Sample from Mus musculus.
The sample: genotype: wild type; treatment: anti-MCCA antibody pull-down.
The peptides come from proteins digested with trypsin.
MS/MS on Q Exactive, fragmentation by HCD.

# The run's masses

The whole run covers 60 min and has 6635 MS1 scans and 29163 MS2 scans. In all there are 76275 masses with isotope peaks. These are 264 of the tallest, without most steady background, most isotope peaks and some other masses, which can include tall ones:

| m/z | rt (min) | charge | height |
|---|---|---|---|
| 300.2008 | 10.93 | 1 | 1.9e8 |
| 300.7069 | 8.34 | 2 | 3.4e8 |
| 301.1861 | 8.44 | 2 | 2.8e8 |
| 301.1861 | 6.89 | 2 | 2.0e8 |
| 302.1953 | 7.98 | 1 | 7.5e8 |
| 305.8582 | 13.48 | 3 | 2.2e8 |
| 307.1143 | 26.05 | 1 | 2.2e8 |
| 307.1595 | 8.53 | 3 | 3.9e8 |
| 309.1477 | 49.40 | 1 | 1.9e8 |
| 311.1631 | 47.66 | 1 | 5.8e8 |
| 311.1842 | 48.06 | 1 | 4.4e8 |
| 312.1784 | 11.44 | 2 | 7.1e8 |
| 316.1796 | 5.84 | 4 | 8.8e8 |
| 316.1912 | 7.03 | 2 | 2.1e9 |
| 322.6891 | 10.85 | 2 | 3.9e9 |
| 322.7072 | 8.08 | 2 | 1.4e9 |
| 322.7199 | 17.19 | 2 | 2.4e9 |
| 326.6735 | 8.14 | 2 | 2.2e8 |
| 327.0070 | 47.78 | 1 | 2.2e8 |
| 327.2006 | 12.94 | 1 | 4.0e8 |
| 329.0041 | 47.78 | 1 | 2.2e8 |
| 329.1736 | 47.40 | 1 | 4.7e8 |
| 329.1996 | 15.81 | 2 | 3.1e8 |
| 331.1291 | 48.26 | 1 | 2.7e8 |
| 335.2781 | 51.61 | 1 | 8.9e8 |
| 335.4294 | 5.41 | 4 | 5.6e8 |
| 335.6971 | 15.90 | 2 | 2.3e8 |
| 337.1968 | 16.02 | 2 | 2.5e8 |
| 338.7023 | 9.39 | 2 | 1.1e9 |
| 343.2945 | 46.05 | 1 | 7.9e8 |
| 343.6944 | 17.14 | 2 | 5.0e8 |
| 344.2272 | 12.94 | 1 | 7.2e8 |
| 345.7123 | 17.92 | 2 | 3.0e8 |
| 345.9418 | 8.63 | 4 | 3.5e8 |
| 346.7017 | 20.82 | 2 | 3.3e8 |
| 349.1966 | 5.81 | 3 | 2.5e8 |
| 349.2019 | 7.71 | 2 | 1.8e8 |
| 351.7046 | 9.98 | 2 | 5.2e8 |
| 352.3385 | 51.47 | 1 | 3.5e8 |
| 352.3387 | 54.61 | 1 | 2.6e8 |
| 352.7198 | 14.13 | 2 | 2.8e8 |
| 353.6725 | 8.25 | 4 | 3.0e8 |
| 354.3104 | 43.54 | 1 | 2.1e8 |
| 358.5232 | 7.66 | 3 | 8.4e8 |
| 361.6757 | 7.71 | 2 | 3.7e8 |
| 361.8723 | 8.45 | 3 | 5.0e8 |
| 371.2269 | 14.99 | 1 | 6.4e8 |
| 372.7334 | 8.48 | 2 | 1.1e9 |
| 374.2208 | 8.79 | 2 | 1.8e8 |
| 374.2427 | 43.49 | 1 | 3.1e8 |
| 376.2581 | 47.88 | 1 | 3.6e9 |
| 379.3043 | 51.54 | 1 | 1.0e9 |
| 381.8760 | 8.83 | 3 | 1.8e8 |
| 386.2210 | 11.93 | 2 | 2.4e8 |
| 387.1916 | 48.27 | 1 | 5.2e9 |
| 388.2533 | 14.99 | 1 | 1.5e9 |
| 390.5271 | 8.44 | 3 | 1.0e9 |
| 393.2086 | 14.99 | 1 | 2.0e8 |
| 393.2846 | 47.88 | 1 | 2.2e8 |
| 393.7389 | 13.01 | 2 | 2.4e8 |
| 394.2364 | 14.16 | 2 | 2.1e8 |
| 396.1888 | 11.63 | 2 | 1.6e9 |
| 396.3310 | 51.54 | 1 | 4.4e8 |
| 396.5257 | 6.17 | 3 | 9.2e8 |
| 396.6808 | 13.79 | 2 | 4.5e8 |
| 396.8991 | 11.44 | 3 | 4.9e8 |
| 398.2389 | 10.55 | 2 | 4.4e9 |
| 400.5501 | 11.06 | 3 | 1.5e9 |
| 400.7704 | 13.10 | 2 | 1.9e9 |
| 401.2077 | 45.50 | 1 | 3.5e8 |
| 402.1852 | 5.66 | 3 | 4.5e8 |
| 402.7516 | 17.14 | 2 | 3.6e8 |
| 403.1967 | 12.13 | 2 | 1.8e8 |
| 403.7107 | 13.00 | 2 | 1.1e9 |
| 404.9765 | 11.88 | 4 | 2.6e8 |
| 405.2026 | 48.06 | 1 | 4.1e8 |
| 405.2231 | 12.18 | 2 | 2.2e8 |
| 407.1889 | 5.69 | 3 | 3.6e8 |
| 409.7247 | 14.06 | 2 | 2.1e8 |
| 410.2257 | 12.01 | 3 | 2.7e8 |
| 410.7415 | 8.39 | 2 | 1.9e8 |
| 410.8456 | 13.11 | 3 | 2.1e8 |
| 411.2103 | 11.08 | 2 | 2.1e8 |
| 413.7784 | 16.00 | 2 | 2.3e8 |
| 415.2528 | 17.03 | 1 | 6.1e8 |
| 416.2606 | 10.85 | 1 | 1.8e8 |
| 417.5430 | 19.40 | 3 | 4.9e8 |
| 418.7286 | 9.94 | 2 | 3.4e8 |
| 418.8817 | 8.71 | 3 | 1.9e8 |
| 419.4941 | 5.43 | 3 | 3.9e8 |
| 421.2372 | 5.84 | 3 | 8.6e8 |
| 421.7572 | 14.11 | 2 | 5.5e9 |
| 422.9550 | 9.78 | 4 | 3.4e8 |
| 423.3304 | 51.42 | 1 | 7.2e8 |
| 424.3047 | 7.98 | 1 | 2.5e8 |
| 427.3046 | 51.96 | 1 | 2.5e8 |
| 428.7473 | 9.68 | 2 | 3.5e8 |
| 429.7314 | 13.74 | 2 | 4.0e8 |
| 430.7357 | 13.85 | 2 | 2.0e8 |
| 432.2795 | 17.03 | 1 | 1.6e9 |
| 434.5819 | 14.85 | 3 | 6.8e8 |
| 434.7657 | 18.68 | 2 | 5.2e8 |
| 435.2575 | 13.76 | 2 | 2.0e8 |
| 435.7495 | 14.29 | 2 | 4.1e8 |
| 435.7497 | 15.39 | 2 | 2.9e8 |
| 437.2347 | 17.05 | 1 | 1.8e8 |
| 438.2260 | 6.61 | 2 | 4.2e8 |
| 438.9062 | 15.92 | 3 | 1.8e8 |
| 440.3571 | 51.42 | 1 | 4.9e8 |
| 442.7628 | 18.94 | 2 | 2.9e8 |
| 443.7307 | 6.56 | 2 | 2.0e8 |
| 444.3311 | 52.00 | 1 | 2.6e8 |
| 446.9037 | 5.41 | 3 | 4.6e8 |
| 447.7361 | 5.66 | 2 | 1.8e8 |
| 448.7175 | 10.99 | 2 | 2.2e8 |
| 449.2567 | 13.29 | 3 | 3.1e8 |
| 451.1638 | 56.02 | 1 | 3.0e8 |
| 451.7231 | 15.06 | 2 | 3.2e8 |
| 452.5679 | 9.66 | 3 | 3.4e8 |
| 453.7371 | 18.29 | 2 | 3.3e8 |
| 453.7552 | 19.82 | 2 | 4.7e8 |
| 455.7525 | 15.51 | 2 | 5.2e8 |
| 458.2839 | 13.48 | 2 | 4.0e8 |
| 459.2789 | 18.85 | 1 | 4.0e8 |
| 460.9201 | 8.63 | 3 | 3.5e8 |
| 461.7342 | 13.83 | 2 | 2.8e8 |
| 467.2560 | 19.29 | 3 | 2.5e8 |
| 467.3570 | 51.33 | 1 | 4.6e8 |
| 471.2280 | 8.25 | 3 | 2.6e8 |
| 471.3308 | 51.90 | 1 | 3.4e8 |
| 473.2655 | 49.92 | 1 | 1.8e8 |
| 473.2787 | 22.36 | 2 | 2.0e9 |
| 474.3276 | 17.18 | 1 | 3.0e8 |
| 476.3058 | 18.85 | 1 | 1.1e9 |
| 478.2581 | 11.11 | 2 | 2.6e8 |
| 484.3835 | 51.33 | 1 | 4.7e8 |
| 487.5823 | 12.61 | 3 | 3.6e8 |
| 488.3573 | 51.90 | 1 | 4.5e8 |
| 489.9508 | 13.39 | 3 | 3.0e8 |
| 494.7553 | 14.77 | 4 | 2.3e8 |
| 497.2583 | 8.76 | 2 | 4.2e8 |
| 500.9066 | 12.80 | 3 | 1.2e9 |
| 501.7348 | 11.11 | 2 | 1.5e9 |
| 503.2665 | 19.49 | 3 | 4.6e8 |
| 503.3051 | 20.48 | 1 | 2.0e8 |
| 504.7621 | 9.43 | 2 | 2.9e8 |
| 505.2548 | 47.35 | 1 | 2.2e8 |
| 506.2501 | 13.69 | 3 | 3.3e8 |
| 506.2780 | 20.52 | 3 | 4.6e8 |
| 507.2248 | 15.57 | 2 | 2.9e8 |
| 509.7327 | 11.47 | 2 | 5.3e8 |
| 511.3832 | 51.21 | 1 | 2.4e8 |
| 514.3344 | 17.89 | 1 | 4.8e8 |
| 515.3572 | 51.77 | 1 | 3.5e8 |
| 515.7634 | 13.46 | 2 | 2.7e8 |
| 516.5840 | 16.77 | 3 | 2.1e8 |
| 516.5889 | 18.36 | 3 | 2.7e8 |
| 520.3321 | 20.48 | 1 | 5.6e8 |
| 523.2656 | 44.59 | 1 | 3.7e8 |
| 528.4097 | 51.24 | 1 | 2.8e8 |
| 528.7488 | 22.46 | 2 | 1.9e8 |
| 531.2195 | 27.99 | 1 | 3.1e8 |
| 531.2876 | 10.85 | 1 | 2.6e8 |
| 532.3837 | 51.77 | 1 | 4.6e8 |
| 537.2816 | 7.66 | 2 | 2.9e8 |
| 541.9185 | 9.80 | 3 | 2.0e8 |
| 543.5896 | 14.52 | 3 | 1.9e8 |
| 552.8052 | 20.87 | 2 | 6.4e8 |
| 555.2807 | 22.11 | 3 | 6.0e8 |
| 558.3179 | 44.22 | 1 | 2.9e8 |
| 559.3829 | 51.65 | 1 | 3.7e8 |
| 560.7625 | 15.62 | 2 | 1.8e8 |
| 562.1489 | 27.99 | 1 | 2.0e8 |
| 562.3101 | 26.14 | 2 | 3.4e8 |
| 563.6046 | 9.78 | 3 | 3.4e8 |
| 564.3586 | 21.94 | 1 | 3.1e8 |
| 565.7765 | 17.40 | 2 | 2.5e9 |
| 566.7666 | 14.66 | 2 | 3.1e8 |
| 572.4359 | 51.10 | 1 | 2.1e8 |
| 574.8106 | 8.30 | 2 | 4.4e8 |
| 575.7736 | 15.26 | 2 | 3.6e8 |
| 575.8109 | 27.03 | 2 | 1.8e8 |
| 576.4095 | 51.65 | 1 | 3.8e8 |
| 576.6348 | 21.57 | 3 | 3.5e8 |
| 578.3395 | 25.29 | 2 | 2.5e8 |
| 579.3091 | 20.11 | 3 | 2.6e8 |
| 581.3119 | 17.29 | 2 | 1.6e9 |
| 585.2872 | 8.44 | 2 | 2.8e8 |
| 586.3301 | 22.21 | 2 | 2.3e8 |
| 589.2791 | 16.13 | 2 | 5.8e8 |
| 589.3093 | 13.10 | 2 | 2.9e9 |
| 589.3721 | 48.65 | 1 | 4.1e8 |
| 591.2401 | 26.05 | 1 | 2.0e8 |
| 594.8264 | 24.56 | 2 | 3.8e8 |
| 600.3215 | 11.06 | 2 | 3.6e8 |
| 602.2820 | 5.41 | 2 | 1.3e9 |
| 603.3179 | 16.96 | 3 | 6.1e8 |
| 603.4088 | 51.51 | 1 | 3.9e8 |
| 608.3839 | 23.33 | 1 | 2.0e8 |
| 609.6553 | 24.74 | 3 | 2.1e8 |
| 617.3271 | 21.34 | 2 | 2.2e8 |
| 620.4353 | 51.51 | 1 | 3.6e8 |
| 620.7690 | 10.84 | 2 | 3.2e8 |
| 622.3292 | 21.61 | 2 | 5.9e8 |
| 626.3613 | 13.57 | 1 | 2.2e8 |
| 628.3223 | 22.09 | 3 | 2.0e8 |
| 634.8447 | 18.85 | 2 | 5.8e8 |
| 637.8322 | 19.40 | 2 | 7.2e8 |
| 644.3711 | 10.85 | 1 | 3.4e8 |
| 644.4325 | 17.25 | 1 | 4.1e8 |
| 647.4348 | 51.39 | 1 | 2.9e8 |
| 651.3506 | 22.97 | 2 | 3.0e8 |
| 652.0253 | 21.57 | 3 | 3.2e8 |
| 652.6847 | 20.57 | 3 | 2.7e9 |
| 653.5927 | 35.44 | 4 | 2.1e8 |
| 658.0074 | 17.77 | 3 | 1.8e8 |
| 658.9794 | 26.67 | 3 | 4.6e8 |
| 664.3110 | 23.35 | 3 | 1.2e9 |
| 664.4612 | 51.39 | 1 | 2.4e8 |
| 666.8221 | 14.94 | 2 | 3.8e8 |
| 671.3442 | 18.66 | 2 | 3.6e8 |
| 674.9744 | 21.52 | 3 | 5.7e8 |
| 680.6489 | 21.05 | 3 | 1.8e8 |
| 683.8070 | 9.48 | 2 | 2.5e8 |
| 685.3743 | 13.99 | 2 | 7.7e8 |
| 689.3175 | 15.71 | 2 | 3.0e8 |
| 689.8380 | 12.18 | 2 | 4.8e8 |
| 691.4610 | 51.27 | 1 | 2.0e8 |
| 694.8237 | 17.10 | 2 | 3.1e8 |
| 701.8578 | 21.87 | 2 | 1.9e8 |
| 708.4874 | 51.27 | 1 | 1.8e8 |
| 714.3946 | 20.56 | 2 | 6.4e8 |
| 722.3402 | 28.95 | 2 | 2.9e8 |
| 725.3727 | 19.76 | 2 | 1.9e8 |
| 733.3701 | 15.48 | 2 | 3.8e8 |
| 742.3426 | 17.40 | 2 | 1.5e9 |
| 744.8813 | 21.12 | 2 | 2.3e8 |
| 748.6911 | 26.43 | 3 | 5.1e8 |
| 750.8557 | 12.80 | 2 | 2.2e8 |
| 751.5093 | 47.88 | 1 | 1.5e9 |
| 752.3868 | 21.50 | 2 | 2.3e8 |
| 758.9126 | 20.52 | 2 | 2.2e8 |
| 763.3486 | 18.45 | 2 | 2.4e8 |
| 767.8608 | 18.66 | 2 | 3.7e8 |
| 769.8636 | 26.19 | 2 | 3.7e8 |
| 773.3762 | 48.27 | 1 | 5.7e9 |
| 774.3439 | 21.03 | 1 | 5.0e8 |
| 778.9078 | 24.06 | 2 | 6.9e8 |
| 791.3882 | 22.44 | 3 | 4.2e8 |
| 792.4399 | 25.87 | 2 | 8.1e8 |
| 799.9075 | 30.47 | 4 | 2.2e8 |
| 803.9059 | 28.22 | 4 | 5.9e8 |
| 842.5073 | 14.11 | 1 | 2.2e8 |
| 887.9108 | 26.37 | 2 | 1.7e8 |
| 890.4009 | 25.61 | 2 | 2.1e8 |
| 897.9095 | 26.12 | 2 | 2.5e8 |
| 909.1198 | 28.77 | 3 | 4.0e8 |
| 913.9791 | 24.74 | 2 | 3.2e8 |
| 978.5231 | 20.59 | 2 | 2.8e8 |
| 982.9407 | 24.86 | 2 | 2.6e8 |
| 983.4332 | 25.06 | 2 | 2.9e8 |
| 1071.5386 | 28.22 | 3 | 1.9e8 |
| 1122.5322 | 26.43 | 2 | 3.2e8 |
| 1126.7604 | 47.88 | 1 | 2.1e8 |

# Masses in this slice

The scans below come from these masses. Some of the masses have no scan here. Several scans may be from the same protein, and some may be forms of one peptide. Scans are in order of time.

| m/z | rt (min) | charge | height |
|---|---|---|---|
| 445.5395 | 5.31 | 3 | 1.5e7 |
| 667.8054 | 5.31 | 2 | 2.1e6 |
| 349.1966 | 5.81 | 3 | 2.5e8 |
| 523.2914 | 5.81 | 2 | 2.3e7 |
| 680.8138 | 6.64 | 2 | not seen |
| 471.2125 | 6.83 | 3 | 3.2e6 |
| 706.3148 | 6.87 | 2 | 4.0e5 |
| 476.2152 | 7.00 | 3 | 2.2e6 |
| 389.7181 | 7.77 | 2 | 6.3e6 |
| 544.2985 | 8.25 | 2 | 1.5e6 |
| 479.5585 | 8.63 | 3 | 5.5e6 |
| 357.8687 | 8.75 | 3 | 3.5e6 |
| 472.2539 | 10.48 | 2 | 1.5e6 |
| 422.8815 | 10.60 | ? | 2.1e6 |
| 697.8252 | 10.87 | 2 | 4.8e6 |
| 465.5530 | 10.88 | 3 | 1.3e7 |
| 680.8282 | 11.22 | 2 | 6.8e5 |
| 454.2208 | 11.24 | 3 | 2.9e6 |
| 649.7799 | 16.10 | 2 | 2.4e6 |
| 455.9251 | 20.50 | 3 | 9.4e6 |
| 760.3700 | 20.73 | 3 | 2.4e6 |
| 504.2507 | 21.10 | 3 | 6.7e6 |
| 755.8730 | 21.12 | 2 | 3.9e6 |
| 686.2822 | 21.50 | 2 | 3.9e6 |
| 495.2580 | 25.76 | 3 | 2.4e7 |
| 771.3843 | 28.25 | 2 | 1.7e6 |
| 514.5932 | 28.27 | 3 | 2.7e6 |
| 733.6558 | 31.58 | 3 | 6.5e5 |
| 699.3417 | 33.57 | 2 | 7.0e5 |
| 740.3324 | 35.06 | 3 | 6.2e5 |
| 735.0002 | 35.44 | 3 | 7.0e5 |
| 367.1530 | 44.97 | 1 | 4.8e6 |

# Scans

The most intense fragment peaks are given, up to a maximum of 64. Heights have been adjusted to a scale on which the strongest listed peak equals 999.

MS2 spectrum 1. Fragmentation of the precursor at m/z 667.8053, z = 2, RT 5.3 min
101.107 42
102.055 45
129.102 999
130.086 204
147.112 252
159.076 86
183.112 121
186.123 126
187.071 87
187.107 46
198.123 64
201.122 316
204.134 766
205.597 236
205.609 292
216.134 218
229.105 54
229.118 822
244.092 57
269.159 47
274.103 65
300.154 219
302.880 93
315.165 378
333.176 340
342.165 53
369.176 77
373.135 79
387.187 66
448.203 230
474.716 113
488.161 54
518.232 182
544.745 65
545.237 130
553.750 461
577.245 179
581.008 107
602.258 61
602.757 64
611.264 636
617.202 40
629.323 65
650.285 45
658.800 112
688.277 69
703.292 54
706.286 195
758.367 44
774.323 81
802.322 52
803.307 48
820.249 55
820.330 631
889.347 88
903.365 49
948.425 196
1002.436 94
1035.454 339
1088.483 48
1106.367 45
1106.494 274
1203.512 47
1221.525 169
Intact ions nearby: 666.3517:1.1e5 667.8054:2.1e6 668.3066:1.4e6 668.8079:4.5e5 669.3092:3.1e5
Peak annotations: y1-H2O at 129.10; b2 at 229.12; y2 at 204.13; y11^2 at 611.26; y7 at 820.33; y10^2 at 553.75; b6^2 at 315.17; y3 at 333.18; y9 at 1035.45; a2 at 201.12; y10 at 1106.49; y1 at 147.11; y4 at 448.20; b3 at 300.15; SK internal at 216.13; y1-NH3 at 130.09; y8 at 948.43; y6 at 706.29; y9^2 at 518.23; y5 at 577.25; y11 at 1221.53; y10-NH3^2 at 545.24; y2-H2O at 186.12; y8^2 at 474.72; parent-H2O^2 at 658.80; b9 at 1002.44; DA internal at 187.07; AS internal at 159.08; NEE internal at 373.14; b4-H2O at 369.18; y6-H2O at 688.28; b4 at 387.19; DAS internal at 274.10; y10-H2O^2 at 544.75; b6 at 629.32; y11-NH3^2 at 602.76; SK-H2O internal at 198.12; y11-H2O^2 at 602.26; NE internal at 244.09; NEED internal at 488.16; y7-H2O at 802.32; y7-NH3 at 803.31; y10-H2O at 1088.48; y11-H2O at 1203.51; y2-NH3 at 187.11; imm. E at 102.06; b7 at 758.37; imm. K at 101.11
Sequences that fit:
1. IDASKNEEDEGK, 99%
Protein: a variant or close relative of Heterogeneous nuclear ribonucleoprotein D0 (Hnrnpd, Q60668)

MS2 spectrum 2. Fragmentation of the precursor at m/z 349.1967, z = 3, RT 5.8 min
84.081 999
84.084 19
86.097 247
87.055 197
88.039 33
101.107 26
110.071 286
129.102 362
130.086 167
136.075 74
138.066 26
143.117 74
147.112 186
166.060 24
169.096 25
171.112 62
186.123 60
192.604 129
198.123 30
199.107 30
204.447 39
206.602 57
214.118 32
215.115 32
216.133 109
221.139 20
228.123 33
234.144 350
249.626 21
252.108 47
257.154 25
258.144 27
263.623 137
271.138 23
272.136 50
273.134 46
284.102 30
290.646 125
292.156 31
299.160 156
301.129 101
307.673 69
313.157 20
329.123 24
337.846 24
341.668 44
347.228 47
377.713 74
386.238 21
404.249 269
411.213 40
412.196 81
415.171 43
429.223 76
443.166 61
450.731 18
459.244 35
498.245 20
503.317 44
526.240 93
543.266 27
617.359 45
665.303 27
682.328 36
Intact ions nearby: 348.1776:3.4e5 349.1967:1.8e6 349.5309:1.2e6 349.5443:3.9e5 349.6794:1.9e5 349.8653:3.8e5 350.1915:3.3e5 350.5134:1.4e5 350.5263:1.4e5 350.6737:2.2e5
Peak annotations: imm. K-NH3 at 84.08; y1-H2O at 129.10; y2 at 234.14; imm. H at 110.07; y4 at 404.25; imm. L/I at 86.10; imm. N at 87.06; y1 at 147.11; y1-NH3 at 130.09; b4-NH3^2 at 263.62; y2-H2O at 216.13; YH internal at 301.13; b4-NH3 at 526.24; b3-NH3 at 412.20; b3 at 429.22; imm. Y at 136.08; y7^2 at 377.71; GL-CO internal at 143.12; GL internal at 171.11; NV-CO internal at 186.12; b3-NH3^2 at 206.60; b4^2 at 272.14; HN internal at 252.11; y3 at 347.23; YH-CO internal at 273.13; y6 at 617.36; y5 at 503.32; b6-NH3^2 at 341.67; YHN internal at 415.17; b3-H2O at 411.21; b6-NH3 at 682.33; y8^2 at 459.24; NV internal at 214.12; b3^2 at 215.12; GLS internal at 258.14; b4 at 543.27; a1 at 101.11; NVG internal at 271.14; y4-H2O at 386.24; b5-NH3^2 at 313.16; y8-NH3^2 at 450.73
Sequences that fit:
1. KYHNVGLSK, 99%
Protein: Heterogeneous nuclear ribonucleoprotein D0 (Hnrnpd, Q60668)

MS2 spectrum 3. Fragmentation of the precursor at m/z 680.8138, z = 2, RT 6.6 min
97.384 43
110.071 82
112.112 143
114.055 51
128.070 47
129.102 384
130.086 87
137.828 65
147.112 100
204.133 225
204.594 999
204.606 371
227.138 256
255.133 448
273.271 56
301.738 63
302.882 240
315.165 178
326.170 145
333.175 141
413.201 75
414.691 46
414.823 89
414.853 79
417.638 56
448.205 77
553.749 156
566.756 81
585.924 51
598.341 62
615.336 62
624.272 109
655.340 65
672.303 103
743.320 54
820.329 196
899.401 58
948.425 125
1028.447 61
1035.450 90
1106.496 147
Relative to scan 1, the neutral mass is about 26.02 Da heavier. Shared peaks include that scan's y2, y3, y4, y7, y8, y9, y10 and y10^2. Moved by the same mass: scan 1's b2 to 255.13, b3 to 326.17, b4 to 413.20, b6 to 655.34, b9 to 1028.45.
Peak annotations: b2 at 255.13; y1-H2O at 129.10; a2 at 227.14; y2 at 204.13; y7 at 820.33; y3-H2O at 315.17; y10^2 at 553.75; y10 at 1106.50; b3 at 326.17; a1 at 112.11; y3 at 333.18; y8 at 948.43; parent-NH3^2 at 672.30; y1 at 147.11; y9 at 1035.45; y1-NH3 at 130.09; y4 at 448.21; b4 at 413.20; b6 at 655.34; b9 at 1028.45
Sequences that fit:
1. (+26)-IDASKNEEDEGK, 75%
Protein: a variant or close relative of Heterogeneous nuclear ribonucleoprotein D0 (Hnrnpd, Q60668), if the peptide is right

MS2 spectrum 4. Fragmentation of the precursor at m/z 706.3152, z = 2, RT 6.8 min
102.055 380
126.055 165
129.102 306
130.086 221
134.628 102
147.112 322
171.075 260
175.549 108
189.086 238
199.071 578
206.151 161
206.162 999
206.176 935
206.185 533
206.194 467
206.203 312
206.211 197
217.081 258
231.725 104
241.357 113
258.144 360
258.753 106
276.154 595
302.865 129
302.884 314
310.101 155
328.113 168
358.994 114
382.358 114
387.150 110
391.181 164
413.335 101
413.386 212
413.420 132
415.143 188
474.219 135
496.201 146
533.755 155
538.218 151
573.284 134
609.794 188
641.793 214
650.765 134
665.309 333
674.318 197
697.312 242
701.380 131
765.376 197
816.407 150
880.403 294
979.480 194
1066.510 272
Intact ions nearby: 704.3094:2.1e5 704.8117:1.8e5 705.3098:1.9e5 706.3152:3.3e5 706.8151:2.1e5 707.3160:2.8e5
Peak annotations: y2 at 276.15; b2-H2O at 199.07; a1 at 102.06; y2-H2O at 258.14; y1 at 147.11; y1-H2O at 129.10; y7 at 880.40; y9 at 1066.51; b2 at 217.08; parent-H2O^2 at 697.31; a2 at 189.09; y1-NH3 at 130.09; y11^2 at 641.79; parent-CH4SO^2 at 674.32; y6 at 765.38; y8 at 979.48; b4-H2O at 415.14; y11-CH4SO^2 at 609.79; b3-H2O at 328.11; y3 at 391.18; y9^2 at 533.76; y4 at 538.22; y7-CH4SO at 816.41; y4-CH4SO at 474.22; y5-CH4SO at 573.28; y6-CH4SO at 701.38
Sequences that fit:
1. ESESVDKVM(ox)DQ(deam)K, 99%
Protein: Heterogeneous nuclear ribonucleoprotein D0 (Hnrnpd, Q60668)

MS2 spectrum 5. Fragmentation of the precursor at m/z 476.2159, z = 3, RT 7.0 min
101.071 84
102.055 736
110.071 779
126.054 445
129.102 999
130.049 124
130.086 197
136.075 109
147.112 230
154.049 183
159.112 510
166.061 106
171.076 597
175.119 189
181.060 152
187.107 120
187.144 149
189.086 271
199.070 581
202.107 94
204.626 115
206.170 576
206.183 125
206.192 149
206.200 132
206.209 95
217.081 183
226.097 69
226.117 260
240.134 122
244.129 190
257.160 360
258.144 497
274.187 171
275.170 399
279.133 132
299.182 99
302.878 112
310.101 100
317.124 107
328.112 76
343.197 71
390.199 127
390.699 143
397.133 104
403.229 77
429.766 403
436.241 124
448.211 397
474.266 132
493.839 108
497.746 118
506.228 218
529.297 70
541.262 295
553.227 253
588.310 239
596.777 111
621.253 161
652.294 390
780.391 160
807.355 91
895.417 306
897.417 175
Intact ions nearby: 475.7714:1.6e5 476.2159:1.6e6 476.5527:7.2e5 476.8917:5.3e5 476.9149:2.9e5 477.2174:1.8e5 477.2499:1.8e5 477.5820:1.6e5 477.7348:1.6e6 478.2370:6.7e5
Relative to scan 4, the neutral mass is about 15.01 Da heavier. The peaks in common include that scan's b2 and y1. Moved by the same mass, divided by the ion's charge: scan 4's y4 to 553.23, y6 to 780.39, y7 to 895.42, y9^2 to 541.26.
Peak annotations: y1-H2O at 129.10; a1 at 102.06; b2-H2O at 199.07; y2-NH3 at 258.14; y2 at 275.17; y7^2 at 448.21; y5 at 652.29; y2-H2O at 257.16; y7 at 895.42; y9^2 at 541.26; a2 at 189.09; y4 at 553.23; y1 at 147.11; DKVM(diox) internal at 506.23; y1-NH3 at 130.09; b2 at 217.08; y6 at 780.39; y6^2 at 390.70; y3 at 390.20; y8^2 at 497.75; y10-H2O^2 at 596.78; imm. Q at 101.07; b3-H2O at 328.11; VDK internal at 343.20
Sequences that fit:
1. ESESVDKVM(diox)DQK, 90%
Protein: Heterogeneous nuclear ribonucleoprotein D0 (Hnrnpd, Q60668)

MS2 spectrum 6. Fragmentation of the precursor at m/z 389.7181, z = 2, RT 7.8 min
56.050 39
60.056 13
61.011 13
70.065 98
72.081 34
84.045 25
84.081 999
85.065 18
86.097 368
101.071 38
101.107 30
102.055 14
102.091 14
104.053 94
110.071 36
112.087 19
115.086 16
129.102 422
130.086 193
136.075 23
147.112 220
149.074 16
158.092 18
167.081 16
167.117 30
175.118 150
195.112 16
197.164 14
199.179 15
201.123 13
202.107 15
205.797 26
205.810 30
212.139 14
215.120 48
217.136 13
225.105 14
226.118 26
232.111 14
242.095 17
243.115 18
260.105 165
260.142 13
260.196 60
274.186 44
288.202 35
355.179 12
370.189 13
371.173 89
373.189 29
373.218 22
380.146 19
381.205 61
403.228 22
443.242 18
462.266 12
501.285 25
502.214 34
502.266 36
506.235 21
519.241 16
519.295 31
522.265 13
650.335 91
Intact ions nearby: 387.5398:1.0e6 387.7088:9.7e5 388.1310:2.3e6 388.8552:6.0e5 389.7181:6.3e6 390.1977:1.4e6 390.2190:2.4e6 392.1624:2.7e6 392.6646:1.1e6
Peak annotations: none
Sequences that fit: unknown

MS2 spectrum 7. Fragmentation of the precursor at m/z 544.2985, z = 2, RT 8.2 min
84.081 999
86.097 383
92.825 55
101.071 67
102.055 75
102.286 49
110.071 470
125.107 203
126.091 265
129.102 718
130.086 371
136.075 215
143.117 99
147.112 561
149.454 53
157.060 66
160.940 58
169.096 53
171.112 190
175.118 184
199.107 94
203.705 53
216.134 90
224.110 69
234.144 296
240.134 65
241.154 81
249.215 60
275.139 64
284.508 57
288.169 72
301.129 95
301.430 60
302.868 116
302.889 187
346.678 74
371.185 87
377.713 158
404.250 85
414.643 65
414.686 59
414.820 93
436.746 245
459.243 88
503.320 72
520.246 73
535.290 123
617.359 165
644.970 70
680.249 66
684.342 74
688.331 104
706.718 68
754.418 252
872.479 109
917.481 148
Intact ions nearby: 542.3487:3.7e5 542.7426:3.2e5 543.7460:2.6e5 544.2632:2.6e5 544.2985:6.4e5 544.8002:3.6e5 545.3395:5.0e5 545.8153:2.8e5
Relative to scan 2, this peptide measures about 42.01 Da heavier. The peaks in common include that scan's y1, y2, y4, y5, y6, y7^2 and y8^2.
Peak annotations: imm. K-NH3 at 84.08; y1-H2O at 129.10; y1 at 147.11; imm. H at 110.07; imm. L/I at 86.10; y1-NH3 at 130.09; y2 at 234.14; y7 at 754.42; imm. Y at 136.08; b1 at 171.11; y6 at 617.36; y7^2 at 377.71; y8 at 917.48; parent-H2O^2 at 535.29; a1 at 143.12; YH internal at 301.13; y2-H2O at 216.13; y8^2 at 459.24; b6^2 at 371.19; y4 at 404.25; b5 at 684.34; y5 at 503.32
Sequences that fit:
1. (ac)-KYHNVGLSK, 80%
2. K(ac)YHNVGLSK, 5%
Protein: Heterogeneous nuclear ribonucleoprotein D0 (Hnrnpd, Q60668)

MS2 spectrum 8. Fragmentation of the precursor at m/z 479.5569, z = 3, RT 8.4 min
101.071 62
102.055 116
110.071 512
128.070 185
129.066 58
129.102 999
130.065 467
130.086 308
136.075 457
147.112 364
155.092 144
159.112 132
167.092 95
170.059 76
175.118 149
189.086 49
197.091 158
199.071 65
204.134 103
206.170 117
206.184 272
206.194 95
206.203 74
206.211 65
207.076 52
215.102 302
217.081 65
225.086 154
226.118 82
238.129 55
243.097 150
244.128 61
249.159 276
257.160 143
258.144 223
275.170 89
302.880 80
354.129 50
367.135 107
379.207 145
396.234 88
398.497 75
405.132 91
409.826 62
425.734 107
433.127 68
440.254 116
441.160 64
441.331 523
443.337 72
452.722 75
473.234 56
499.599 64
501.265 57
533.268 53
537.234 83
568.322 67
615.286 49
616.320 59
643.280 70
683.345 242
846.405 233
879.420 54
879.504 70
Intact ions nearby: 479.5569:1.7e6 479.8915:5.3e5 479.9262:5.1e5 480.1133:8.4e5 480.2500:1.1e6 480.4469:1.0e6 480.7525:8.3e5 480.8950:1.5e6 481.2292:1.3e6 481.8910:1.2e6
Peak annotations: y1-H2O at 129.10; y1 at 147.11; y1-NH3 at 130.09; a2 at 215.10; y2-NH3 at 258.14; a1 at 128.07; b2-H2O at 225.09; b2 at 243.10; y2-H2O at 257.16; imm. E at 102.06; y2 at 275.17; y4 at 537.23; b4-H2O at 441.16; imm. Q at 101.07; y9-CH4SO^2 at 501.27; y4-CH4SO at 473.23; y7 at 879.42; y9^2 at 533.27; b3-H2O at 354.13
Sequences that fit:
1. (+26)-ESESVDKVM(ox)DQK, 85%
Protein: Heterogeneous nuclear ribonucleoprotein D0 (Hnrnpd, Q60668)

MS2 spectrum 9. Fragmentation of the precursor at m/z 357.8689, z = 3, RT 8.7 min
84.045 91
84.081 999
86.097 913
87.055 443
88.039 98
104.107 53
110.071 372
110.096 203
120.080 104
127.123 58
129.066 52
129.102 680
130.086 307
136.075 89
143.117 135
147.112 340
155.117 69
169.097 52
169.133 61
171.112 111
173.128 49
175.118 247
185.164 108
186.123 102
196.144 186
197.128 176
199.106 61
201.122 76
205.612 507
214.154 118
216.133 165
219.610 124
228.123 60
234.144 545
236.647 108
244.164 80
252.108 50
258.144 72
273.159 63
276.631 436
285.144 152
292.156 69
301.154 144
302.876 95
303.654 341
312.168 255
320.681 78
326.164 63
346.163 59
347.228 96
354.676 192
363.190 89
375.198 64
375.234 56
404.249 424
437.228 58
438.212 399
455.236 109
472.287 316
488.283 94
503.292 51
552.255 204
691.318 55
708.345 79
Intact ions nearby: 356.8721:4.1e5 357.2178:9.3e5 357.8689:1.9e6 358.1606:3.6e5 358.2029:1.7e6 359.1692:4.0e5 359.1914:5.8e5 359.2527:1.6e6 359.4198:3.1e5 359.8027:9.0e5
Against scan 2, the neutral mass is about 26.02 Da heavier. Recurring here: that scan's y1, y2, y3 and y4. Moved by the same mass, divided by the ion's charge: that scan's b3 to 455.24, b3^2 to 228.12, b4^2 to 285.14.
Peak annotations: imm. K-NH3 at 84.08; imm. L/I at 86.10; y1-H2O at 129.10; y2 at 234.14; imm. N at 87.06; b4-NH3^2 at 276.63; y4 at 404.25; b3-NH3 at 438.21; imm. H at 110.07; y1 at 147.11; y1-NH3 at 130.09; b4-NH3 at 552.26; b6-NH3^2 at 354.68; y2-H2O at 216.13; b4^2 at 285.14; b2-NH3 at 301.15; GL-CO internal at 143.12; b3-NH3^2 at 219.61; GL internal at 171.11; b3 at 455.24; y3 at 347.23; b6^2 at 363.19; imm. Y at 136.08; b6-NH3 at 708.35; LS internal at 201.12; GLS internal at 258.14; b1 at 155.12; b5-NH3^2 at 326.16; b3^2 at 228.12; a1 at 127.12; b3-H2O at 437.23; HN internal at 252.11; LS-CO internal at 173.13
Sequences that fit:
1. (+26)-KYHNVGLSK, 90%
Protein: Heterogeneous nuclear ribonucleoprotein D0 (Hnrnpd, Q60668)

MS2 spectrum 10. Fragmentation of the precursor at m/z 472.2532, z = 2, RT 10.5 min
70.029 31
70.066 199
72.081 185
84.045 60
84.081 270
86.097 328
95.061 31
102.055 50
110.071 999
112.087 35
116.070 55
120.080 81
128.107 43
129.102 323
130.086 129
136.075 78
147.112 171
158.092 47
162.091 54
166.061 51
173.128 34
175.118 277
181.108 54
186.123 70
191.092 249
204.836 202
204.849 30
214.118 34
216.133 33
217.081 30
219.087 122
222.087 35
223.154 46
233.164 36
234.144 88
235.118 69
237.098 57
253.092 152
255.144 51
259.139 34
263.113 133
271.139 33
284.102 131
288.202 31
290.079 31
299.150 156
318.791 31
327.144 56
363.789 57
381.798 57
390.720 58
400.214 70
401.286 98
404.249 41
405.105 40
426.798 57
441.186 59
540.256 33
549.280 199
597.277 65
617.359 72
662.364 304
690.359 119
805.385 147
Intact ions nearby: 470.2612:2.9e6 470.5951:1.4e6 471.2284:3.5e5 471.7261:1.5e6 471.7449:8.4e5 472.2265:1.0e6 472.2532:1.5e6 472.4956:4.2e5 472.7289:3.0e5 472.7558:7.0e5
Compared with scan 9, the neutral mass is about 128.09 Da lighter. Recurring here: that scan's y1, y2 and y4. Shifted by that mass: that scan's b3 to 327.14 (b2 here).
Peak annotations: imm. H at 110.07; imm. L/I at 86.10; y1-H2O at 129.10; imm. K-NH3 at 84.08; imm. V at 72.08; y1 at 147.11; a2 at 299.15; y1-NH3 at 130.09; y2 at 234.14; imm. Y at 136.08; y6 at 617.36; b5 at 597.28; b3 at 441.19; b2 at 327.14; a1 at 162.09; y4 at 404.25; y2-H2O at 216.13; b4 at 540.26; NVG internal at 271.14
Sequences that fit:
1. (+26)-YHNVGLSK, 65%
Protein: Heterogeneous nuclear ribonucleoprotein D0 (Hnrnpd, Q60668), if the peptide is right

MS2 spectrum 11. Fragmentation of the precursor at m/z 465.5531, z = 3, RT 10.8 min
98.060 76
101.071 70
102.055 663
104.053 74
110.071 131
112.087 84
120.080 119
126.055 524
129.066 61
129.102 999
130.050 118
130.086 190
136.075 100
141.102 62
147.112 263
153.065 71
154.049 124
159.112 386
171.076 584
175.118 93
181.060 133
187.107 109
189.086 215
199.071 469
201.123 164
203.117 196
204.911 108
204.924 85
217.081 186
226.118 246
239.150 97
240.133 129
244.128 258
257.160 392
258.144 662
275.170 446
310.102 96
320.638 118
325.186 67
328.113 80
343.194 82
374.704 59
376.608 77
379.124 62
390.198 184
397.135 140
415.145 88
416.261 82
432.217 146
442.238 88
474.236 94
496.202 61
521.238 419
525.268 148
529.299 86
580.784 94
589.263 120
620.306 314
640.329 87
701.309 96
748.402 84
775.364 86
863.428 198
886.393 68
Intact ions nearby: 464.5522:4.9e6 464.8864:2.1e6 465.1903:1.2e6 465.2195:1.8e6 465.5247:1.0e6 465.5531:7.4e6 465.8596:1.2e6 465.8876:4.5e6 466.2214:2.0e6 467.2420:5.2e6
Against scan 5, the neutral mass is about 31.99 Da lighter. Recurring here: scan 5's b2, y1, y2 and y3. Shifted by that mass, divided by the ion's charge: that scan's y4 to 521.24, y5 to 620.31, y6 to 748.40, y6^2 to 374.70, y7 to 863.43.
Peak annotations: y1-H2O at 129.10; a1 at 102.06; y2-NH3 at 258.14; b2-H2O at 199.07; y2 at 275.17; y4 at 521.24; y2-H2O at 257.16; SV-CO internal at 159.11; y5 at 620.31; y1 at 147.11; DK internal at 244.13; a2 at 189.09; y7 at 863.43; y1-NH3 at 130.09; b2 at 217.08; y3 at 390.20; y9^2 at 525.27; y7^2 at 432.22; SV internal at 187.11; DKVM internal at 474.24; y10-H2O^2 at 580.78; b4-H2O at 415.15; y6 at 748.40; b3-H2O at 328.11; imm. M at 104.05; imm. Q at 101.07; y6^2 at 374.70
Sequences that fit:
1. ESESVDKVMDQK, 99%
Protein: Heterogeneous nuclear ribonucleoprotein D0 (Hnrnpd, Q60668)

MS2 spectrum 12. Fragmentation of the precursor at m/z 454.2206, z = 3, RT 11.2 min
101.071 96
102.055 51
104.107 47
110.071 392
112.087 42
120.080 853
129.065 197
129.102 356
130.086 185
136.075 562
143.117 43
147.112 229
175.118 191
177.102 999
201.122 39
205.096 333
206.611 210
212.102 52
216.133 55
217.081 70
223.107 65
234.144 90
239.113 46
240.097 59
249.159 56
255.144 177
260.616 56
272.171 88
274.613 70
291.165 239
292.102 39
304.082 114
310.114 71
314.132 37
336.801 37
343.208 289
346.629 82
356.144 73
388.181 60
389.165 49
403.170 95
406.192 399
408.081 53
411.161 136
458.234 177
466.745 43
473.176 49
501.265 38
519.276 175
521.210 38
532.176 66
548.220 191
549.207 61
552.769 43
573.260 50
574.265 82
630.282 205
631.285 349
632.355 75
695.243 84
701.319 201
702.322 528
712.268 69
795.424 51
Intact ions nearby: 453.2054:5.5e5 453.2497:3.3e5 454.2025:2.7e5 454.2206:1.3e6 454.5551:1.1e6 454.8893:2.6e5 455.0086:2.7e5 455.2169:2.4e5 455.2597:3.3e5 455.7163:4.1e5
Peak annotations: imm. Y at 136.08; y4 at 406.19; imm. H at 110.07; y1-H2O at 129.10; y3 at 291.17; y1 at 147.11; b5-H2O at 548.22; y1-NH3 at 130.09; y8-NH3^2 at 458.23; y5 at 519.28; b4-H2O at 411.16; a1 at 101.07; y2 at 234.14; y6 at 632.36; b6-H2O^2 at 356.14; GDH internal at 310.11; b5-H2O^2 at 274.61; b6-NH3 at 712.27; b5-NH3 at 549.21; y4-H2O at 388.18; b2-NH3 at 240.10; y2-H2O at 216.13; y7 at 795.42; y4-NH3 at 389.17; GDHY internal at 473.18; b2-H2O at 239.11; y10^2 at 552.77; y8^2 at 466.75; y5-H2O at 501.27
Sequences that fit:
1. QQGDHYILN(deam)GSK, 99%
Protein: Isobutyryl-CoA dehydrogenase, mitochondrial (Acad8, Q9D7B6)

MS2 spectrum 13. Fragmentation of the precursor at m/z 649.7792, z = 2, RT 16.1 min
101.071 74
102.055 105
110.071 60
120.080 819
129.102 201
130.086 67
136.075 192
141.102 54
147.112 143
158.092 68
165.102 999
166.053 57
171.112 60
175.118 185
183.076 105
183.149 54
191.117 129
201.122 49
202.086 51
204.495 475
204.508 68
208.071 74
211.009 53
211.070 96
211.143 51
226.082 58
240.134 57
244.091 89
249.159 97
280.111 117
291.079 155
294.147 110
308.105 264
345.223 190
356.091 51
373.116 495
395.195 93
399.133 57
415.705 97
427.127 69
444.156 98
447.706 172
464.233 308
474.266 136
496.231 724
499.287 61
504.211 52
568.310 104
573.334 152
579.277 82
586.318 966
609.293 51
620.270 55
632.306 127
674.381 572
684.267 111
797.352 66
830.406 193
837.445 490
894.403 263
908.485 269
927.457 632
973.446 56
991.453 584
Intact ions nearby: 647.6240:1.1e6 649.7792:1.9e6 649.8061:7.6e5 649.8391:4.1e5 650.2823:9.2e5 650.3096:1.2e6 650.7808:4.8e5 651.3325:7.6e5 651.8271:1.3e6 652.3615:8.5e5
Peak annotations: imm. F at 120.08; y8^2 at 496.23; y8-CH4SO at 927.46; y8 at 991.45; y8-CH4SO^2 at 464.23; b2 at 308.11; y7 at 894.40; y1-H2O at 129.10; y7-CH4SO at 830.41; y7^2 at 447.71; y1 at 147.11; a2 at 280.11; y5 at 684.27; imm. E at 102.06; y7-CH4SO^2 at 415.71; y1-NH3 at 130.09; y6 at 797.35; y8-H2O at 973.45; y5-CH4SO at 620.27
Sequences that fit:
1. FC(cam)PPLC(cam)TM(ox)EK, 99%
Protein: Isobutyryl-CoA dehydrogenase, mitochondrial (Acad8, Q9D7B6)
Probable co-eluting peptide: ENM(ox)AYTVEGIR (2+), giving y1 at 175.12; b2 at 244.09; y3 at 345.22; y4 at 474.27; y5 at 573.33; y6 at 674.38; y7 at 837.45; y8 at 908.49

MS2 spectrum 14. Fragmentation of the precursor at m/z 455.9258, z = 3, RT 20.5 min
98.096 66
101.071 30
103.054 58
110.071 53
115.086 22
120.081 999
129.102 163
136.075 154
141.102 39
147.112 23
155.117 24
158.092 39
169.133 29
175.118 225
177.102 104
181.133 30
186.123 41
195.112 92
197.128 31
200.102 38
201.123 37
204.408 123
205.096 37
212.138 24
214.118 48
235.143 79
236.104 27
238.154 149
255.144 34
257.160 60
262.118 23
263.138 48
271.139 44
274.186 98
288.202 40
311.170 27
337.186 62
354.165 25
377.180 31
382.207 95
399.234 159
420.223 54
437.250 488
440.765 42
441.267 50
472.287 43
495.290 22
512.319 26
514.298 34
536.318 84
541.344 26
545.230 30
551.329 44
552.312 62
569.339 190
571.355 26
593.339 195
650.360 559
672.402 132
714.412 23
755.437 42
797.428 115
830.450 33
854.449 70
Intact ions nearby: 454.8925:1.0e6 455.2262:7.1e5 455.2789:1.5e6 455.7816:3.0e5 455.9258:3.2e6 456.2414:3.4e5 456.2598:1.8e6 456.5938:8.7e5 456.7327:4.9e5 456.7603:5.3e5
Peak annotations: imm. F at 120.08; y6 at 650.36; y3 at 437.25; y1 at 175.12; y5 at 593.34; b6 at 569.34; b4 at 399.23; imm. Y at 136.08; y7 at 797.43; GF-CO internal at 177.10; y2 at 274.19; b4-NH3 at 382.21; y4 at 536.32; VY-CO internal at 235.14; y8 at 854.45; b6-NH3 at 552.31; y2-NH3 at 257.16; y3-NH3 at 420.22; GGV internal at 214.12; VY internal at 263.14; b6-H2O at 551.33; AAQ internal at 271.14; y1-NH3 at 158.09; AQ internal at 200.10; GF internal at 205.10; b9 at 830.45; GGVY internal at 377.18; imm. Q at 101.07; b5 at 512.32; a6 at 541.34; GFG internal at 262.12; b5-NH3 at 495.29
Sequences that fit:
1. KAAQLGFGGVYVR, 99%
Protein: Isobutyryl-CoA dehydrogenase, mitochondrial (Acad8, Q9D7B6)

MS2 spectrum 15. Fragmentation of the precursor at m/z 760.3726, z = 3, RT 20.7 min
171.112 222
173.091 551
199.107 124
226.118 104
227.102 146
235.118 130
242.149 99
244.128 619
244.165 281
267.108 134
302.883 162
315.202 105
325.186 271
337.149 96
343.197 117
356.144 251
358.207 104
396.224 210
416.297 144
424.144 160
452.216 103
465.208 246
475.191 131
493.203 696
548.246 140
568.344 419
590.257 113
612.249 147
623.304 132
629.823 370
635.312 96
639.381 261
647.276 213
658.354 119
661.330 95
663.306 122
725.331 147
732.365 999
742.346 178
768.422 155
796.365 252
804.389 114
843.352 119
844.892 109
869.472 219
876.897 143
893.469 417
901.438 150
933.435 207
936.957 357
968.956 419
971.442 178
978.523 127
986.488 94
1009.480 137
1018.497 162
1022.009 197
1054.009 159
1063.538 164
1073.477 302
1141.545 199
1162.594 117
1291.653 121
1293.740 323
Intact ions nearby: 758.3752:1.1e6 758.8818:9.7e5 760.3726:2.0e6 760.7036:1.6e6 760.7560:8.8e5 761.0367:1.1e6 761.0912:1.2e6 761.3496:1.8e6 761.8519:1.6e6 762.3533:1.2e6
Peak annotations: y7-CH4SO at 732.37; b3 at 244.13; b2 at 173.09; y17^2 at 968.96; y17-CH4SO^2 at 936.96; b4-H2O at 325.19; y7 at 796.37; b5-H2O at 396.22; y16^2 at 933.44; y19-CH4SO^2 at 1022.01; y18^2 at 1018.50; y19^2 at 1054.01; y16-CH4SO^2 at 901.44; y6 at 725.33; y5 at 612.25; y15^2 at 876.90; y5-CH4SO at 548.25; y18-H2O^2 at 1009.48; b4 at 343.20; y15-CH4SO^2 at 844.89; a4 at 315.20; b3-H2O at 226.12; y4 at 452.22; AAV internal at 242.15; y6-CH4SO at 661.33; y18-CH4SO^2 at 986.49
Sequences that fit:
1. TAAVALQEEREDAVALC(cam)SM(ox)AK, 90%
Protein: Isobutyryl-CoA dehydrogenase, mitochondrial (Acad8, Q9D7B6)

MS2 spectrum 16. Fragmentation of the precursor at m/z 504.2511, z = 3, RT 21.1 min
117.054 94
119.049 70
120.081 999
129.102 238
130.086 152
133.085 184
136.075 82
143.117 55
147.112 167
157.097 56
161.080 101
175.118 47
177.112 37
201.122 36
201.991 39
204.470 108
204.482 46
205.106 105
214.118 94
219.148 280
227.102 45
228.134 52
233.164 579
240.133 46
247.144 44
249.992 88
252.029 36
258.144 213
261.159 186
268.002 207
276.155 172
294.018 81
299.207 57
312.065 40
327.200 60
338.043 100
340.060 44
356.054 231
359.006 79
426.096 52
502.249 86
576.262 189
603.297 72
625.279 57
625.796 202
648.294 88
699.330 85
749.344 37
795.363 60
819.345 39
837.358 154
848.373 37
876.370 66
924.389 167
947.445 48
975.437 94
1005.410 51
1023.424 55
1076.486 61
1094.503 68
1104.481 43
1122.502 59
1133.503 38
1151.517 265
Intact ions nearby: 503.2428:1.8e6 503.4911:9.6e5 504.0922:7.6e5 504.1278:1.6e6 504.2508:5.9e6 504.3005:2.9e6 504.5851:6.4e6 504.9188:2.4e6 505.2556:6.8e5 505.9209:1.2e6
Peak annotations: imm. F at 120.08; a2 at 233.16; FV-CO internal at 219.15; y11 at 1151.52; y1-H2O at 129.10; y2-H2O at 258.14; y12^2 at 625.80; y11^2 at 576.26; b2 at 261.16; y2 at 276.16; y8 at 924.39; y1 at 147.11; y7 at 837.36; y1-NH3 at 130.09; VGG internal at 214.12; y13^2 at 699.33; y10 at 1094.50; y10-H2O at 1076.49; VGGL internal at 327.20; y5 at 625.28; VG internal at 157.10; GGL internal at 228.13; FV internal at 247.14; y7-H2O at 819.35; y11-H2O at 1133.50; LS internal at 201.12
Sequences that fit:
1. IFVGGLSPDTPEEK plus a sodium ion in place of a proton (+21.982 Da), site not determined, 90%
Protein: Heterogeneous nuclear ribonucleoprotein D0 (Hnrnpd, Q60668)

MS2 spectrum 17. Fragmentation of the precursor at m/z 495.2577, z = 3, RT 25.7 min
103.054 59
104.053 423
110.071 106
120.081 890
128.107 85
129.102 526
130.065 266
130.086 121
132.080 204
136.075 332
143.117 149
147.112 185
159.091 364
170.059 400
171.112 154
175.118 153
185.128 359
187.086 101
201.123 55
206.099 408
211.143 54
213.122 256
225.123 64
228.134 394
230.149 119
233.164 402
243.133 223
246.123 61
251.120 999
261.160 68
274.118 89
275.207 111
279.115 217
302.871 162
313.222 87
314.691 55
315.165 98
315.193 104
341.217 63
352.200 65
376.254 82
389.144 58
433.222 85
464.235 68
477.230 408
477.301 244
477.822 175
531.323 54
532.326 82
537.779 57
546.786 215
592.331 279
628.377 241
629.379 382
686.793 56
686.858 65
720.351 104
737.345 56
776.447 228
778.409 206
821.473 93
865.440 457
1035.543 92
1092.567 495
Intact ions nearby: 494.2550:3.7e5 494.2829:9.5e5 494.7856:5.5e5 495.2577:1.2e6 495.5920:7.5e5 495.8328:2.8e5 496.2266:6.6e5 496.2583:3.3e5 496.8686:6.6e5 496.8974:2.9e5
Peak annotations: a2 at 251.12; imm. F at 120.08; y1-H2O at 129.10; y10 at 1092.57; y7 at 865.44; imm. M at 104.05; FI-CO internal at 233.16; IGG internal at 228.13; imm. W at 159.09; y5 at 592.33; y4 at 477.30; b2 at 279.12; y10^2 at 546.79; y6 at 778.41; y1 at 147.11; IG internal at 171.11; IG-CO internal at 143.12; y1-NH3 at 130.09; y4-H2O^2 at 230.15; y2 at 275.21; GGLS internal at 315.17; y9 at 1035.54; SW internal at 274.12; y7^2 at 433.22; y3 at 376.25; FI internal at 261.16; IGGL internal at 341.22; SW-CO internal at 246.12; SWD internal at 389.14; y10-H2O^2 at 537.78; LS internal at 201.12
Sequences that fit:
1. MFIGGLSWDTTKK, 99%
Protein: Heterogeneous nuclear ribonucleoprotein D0 (Hnrnpd, Q60668)

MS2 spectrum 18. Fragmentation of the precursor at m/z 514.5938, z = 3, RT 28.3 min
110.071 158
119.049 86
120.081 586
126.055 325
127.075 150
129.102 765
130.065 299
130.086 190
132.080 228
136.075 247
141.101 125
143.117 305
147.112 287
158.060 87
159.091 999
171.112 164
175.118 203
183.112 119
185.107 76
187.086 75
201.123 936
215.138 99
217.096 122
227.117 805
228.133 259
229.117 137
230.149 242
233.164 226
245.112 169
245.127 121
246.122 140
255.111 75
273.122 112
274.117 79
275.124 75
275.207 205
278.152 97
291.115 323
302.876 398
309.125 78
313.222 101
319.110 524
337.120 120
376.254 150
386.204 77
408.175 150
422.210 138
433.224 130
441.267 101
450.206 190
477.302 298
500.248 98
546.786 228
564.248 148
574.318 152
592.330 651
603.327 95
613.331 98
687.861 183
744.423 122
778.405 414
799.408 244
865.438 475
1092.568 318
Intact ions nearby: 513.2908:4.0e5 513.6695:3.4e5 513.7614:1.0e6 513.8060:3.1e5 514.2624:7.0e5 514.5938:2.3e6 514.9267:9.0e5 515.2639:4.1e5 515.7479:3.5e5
Against scan 17, this peptide measures about 58.01 Da heavier. The peaks in common include that scan's y3, y4, y5, y6, y7, y7^2, y10 and y10^2. Shifted by that mass: that scan's b2 to 337.12.
Peak annotations: imm. W at 159.09; LS internal at 201.12; y1-H2O at 129.10; y5 at 592.33; imm. F at 120.08; b2-H2O at 319.11; y7 at 865.44; y6 at 778.41; y10 at 1092.57; IG-CO internal at 143.12; y4 at 477.30; y1 at 147.11; IGG internal at 228.13; y4-H2O^2 at 230.15; y10^2 at 546.79; y2 at 275.21; b3 at 450.21; y1-NH3 at 130.09; IG internal at 171.11; y5-H2O at 574.32; y3 at 376.25; b5 at 564.25; SW-CO internal at 246.12; a3 at 422.21; y7^2 at 433.22; b2 at 337.12; LS-H2O internal at 183.11; b2-CH4SO at 273.12; b6-CH4SO at 613.33; b5-CH4SO at 500.25; y11^2 at 603.33; SW internal at 274.12; a2 at 309.13; b3-CH4SO at 386.20
Sequences that fit:
1. (ac)-M(ox)FIGGLSWDTTKK, 90%
Protein: Heterogeneous nuclear ribonucleoprotein D0 (Hnrnpd, Q60668)

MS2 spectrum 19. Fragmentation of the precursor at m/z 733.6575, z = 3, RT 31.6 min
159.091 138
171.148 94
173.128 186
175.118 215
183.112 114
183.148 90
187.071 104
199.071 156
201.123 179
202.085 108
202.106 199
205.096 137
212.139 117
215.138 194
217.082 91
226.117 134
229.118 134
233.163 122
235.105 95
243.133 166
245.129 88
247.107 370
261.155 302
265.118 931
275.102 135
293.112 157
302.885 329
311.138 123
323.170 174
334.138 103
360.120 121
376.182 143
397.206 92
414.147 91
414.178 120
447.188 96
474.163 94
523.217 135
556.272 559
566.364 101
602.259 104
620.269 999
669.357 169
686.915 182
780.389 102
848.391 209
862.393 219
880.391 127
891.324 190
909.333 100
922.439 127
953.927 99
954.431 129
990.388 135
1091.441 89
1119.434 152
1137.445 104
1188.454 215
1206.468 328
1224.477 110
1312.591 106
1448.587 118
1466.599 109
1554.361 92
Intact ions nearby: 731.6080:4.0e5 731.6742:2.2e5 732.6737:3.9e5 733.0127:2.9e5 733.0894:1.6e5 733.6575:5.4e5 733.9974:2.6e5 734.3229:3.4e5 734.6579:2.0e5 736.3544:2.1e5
Peak annotations: y5 at 620.27; a2 at 265.12; y5-CH4SO at 556.27; b11-H2O at 1206.47; y2 at 261.16; y7 at 862.39; y16-CH4SO^2 at 848.39; y6-CH4SO at 669.36; b2 at 293.11; b10-H2O at 1119.43; y3 at 376.18; b2-H2O at 275.10; y4 at 523.22; y17^2+i at 954.43; y16^2 at 880.39; PM(ox)D internal at 360.12; b13-H2O at 1448.59; b11 at 1224.48; b13 at 1466.60; y11 at 1312.59; y5-H2O at 602.26; b10 at 1137.45; FGE internal at 334.14; y17^2 at 953.93; PM(ox)DN internal at 474.16
Sequences that fit:
1. EYFGGFGEVESIELPM(ox)DNK and a sodium ion in place of a proton (+21.982 Da), position not fixed by the fragments, 90%
Protein: Heterogeneous nuclear ribonucleoprotein D0 (Hnrnpd, Q60668)

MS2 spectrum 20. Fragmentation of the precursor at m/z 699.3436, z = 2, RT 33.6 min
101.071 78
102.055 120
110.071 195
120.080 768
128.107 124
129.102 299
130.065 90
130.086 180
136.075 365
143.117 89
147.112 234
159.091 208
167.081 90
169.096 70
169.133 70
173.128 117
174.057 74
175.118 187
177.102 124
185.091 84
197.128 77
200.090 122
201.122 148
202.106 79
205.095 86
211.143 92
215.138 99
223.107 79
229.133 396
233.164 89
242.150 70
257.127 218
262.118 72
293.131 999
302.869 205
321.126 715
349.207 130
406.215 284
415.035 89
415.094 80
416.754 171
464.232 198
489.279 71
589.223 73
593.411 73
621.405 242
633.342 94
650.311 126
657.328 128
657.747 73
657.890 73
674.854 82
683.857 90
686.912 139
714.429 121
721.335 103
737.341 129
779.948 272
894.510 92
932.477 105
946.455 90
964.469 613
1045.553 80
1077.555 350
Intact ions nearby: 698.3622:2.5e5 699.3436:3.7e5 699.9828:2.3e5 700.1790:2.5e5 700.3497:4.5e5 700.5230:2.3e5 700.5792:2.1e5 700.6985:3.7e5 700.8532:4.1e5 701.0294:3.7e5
Peak annotations: a2 at 293.13; imm. F at 120.08; b2 at 321.13; y9 at 964.47; y10 at 1077.56; y1-H2O at 129.10; a3 at 406.22; y1 at 147.11; b2-CH4SO at 257.13; imm. W at 159.09; y4 at 464.23; y1-NH3 at 130.09; LS internal at 201.12; y3 at 349.21; y6 at 737.34; y5 at 650.31; LS-CO internal at 173.13; y9-H2O at 946.46; b1 at 174.06
Sequences that fit:
1. (+26)-M(ox)FIGGLSWDTTK, 90%
Protein: Heterogeneous nuclear ribonucleoprotein D0 (Hnrnpd, Q60668)

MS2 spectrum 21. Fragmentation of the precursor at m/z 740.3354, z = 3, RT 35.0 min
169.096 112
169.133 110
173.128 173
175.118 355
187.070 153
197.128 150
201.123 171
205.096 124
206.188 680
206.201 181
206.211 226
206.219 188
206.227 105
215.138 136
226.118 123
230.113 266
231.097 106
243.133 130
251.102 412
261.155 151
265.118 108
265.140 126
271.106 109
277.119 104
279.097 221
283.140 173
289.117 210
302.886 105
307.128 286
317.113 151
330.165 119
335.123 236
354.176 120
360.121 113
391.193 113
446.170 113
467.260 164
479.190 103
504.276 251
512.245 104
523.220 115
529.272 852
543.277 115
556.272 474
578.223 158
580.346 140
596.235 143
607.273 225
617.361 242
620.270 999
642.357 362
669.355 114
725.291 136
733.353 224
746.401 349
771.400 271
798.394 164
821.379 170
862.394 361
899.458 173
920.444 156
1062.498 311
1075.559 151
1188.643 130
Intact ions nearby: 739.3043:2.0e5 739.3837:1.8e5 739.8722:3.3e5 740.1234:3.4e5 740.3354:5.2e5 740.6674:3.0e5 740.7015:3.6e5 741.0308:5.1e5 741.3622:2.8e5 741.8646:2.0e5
Peak annotations: y5 at 620.27; y5-CH4SO at 556.27; y7 at 862.39; a2 at 307.13; b2 at 335.12; y6 at 733.35; y7-CH4SO at 798.39; b5-H2O at 578.22; b2-H2O at 317.11; y2 at 261.16; b5 at 596.24; b6-H2O at 725.29; ESI internal at 330.17; y4 at 523.22; y6-CH4SO at 669.36; PM(ox)D internal at 360.12
Sequences that fit:
1. (ac)-EYFGGFGEVESIELPM(ox)DNK, 40%
Protein: Heterogeneous nuclear ribonucleoprotein D0 (Hnrnpd, Q60668), if the peptide is right

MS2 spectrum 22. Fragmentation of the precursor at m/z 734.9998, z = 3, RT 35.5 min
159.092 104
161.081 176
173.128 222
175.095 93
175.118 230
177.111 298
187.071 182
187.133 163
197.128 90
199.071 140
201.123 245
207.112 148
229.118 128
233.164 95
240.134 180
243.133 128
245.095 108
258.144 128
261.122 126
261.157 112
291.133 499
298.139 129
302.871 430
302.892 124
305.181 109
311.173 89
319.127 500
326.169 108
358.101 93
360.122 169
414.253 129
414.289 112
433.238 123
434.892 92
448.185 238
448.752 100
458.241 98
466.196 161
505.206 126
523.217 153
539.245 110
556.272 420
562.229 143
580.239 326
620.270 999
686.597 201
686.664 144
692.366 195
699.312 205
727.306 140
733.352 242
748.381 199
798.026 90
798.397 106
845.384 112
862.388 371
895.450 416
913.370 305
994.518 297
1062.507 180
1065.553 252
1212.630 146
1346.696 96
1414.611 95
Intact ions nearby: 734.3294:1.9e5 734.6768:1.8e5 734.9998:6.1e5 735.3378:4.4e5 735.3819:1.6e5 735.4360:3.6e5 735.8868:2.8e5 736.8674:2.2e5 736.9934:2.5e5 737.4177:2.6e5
Compared with scan 19, the neutral mass is about 4.03 Da heavier. The peaks in common include scan 19's y2, y5 and y7.
Peak annotations: y5 at 620.27; b2 at 319.13; a2 at 291.13; y5-CH4SO at 556.27; y7 at 862.39; b5 at 580.24; b8 at 913.37; y6 at 733.35; b3-H2O at 448.19; a6 at 699.31; y9 at 1062.51; PM(ox)D internal at 360.12; b3 at 466.20; b4 at 523.22; b5-H2O at 562.23; b6 at 727.31; b4-H2O at 505.21; y2 at 261.16; y7-CH4SO at 798.40
Sequences that fit:
1. (+26)-EYFGGFGEVESIELPM(ox)DNK, 85%
Protein: Heterogeneous nuclear ribonucleoprotein D0 (Hnrnpd, Q60668)

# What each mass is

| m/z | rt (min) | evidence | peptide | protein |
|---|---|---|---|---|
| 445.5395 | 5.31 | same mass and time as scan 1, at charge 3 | IDASKNEEDEGK | a variant or close relative of Hnrnpd |
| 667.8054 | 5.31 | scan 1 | IDASKNEEDEGK | a variant or close relative of Hnrnpd |
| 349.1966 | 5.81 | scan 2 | KYHNVGLSK | Hnrnpd |
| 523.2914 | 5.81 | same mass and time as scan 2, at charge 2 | KYHNVGLSK | Hnrnpd |
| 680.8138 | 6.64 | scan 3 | (+26)-IDASKNEEDEGK (uncertain) | a variant or close relative of Hnrnpd, if the peptide is right |
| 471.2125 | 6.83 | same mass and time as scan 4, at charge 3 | ESESVDKVM(ox)DQ(deam)K | Hnrnpd |
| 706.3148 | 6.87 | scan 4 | ESESVDKVM(ox)DQ(deam)K | Hnrnpd |
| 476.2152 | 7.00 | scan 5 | ESESVDKVM(diox)DQK | Hnrnpd |
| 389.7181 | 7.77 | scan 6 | unassigned | - |
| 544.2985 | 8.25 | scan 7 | (ac)-KYHNVGLSK (site uncertain) | Hnrnpd |
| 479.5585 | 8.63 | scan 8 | (+26)-ESESVDKVM(ox)DQK | Hnrnpd |
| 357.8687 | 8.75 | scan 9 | (+26)-KYHNVGLSK | Hnrnpd |
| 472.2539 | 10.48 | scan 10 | (+26)-YHNVGLSK (uncertain) | Hnrnpd, if the peptide is right |
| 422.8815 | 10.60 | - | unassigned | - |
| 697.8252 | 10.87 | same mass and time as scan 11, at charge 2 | ESESVDKVMDQK | Hnrnpd |
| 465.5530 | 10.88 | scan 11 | ESESVDKVMDQK | Hnrnpd |
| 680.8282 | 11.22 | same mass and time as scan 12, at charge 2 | QQGDHYILN(deam)GSK | Acad8 |
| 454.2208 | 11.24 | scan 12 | QQGDHYILN(deam)GSK | Acad8 |
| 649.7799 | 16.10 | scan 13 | FC(cam)PPLC(cam)TM(ox)EK | Acad8 |
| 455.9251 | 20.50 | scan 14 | KAAQLGFGGVYVR | Acad8 |
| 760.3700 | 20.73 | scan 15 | TAAVALQEEREDAVALC(cam)SM(ox)AK | Acad8 |
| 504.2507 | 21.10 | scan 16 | IFVGGLSPDTPEEK + a sodium ion in place of a proton (+21.982 Da) (site open) | Hnrnpd |
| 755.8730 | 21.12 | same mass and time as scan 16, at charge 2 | IFVGGLSPDTPEEK with a sodium ion in place of a proton (+21.982 Da); the site is not settled | Hnrnpd |
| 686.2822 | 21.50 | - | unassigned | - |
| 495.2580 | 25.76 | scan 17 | MFIGGLSWDTTKK | Hnrnpd |
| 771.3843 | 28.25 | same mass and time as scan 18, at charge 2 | (ac)-M(ox)FIGGLSWDTTKK | Hnrnpd |
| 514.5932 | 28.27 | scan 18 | (ac)-M(ox)FIGGLSWDTTKK | Hnrnpd |
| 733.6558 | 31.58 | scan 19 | EYFGGFGEVESIELPM(ox)DNK plus a sodium ion in place of a proton (+21.982 Da), site not determined | Hnrnpd |
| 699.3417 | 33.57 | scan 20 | (+26)-M(ox)FIGGLSWDTTK | Hnrnpd |
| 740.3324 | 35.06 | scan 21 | (ac)-EYFGGFGEVESIELPM(ox)DNK (only a guess) | Hnrnpd, if the peptide is right |
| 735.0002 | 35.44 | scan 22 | (+26)-EYFGGFGEVESIELPM(ox)DNK | Hnrnpd |
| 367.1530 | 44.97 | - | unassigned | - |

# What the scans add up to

- Scans 1, 2, 4, 5, 7, 8, 9, 11, 16, 17, 18, 19, 20 and 22: 7 peptides of Heterogeneous nuclear ribonucleoprotein D0 (Hnrnpd, Q60668) or of its close relatives. Scans 3, 10 and 21 may belong here too.
- Scans 12, 13, 14 and 15: 4 peptides of Isobutyryl-CoA dehydrogenase, mitochondrial (Acad8, Q9D7B6). These scans cover residues 78-90, 143-152, 176-187 and 333-353 of its 413 residues.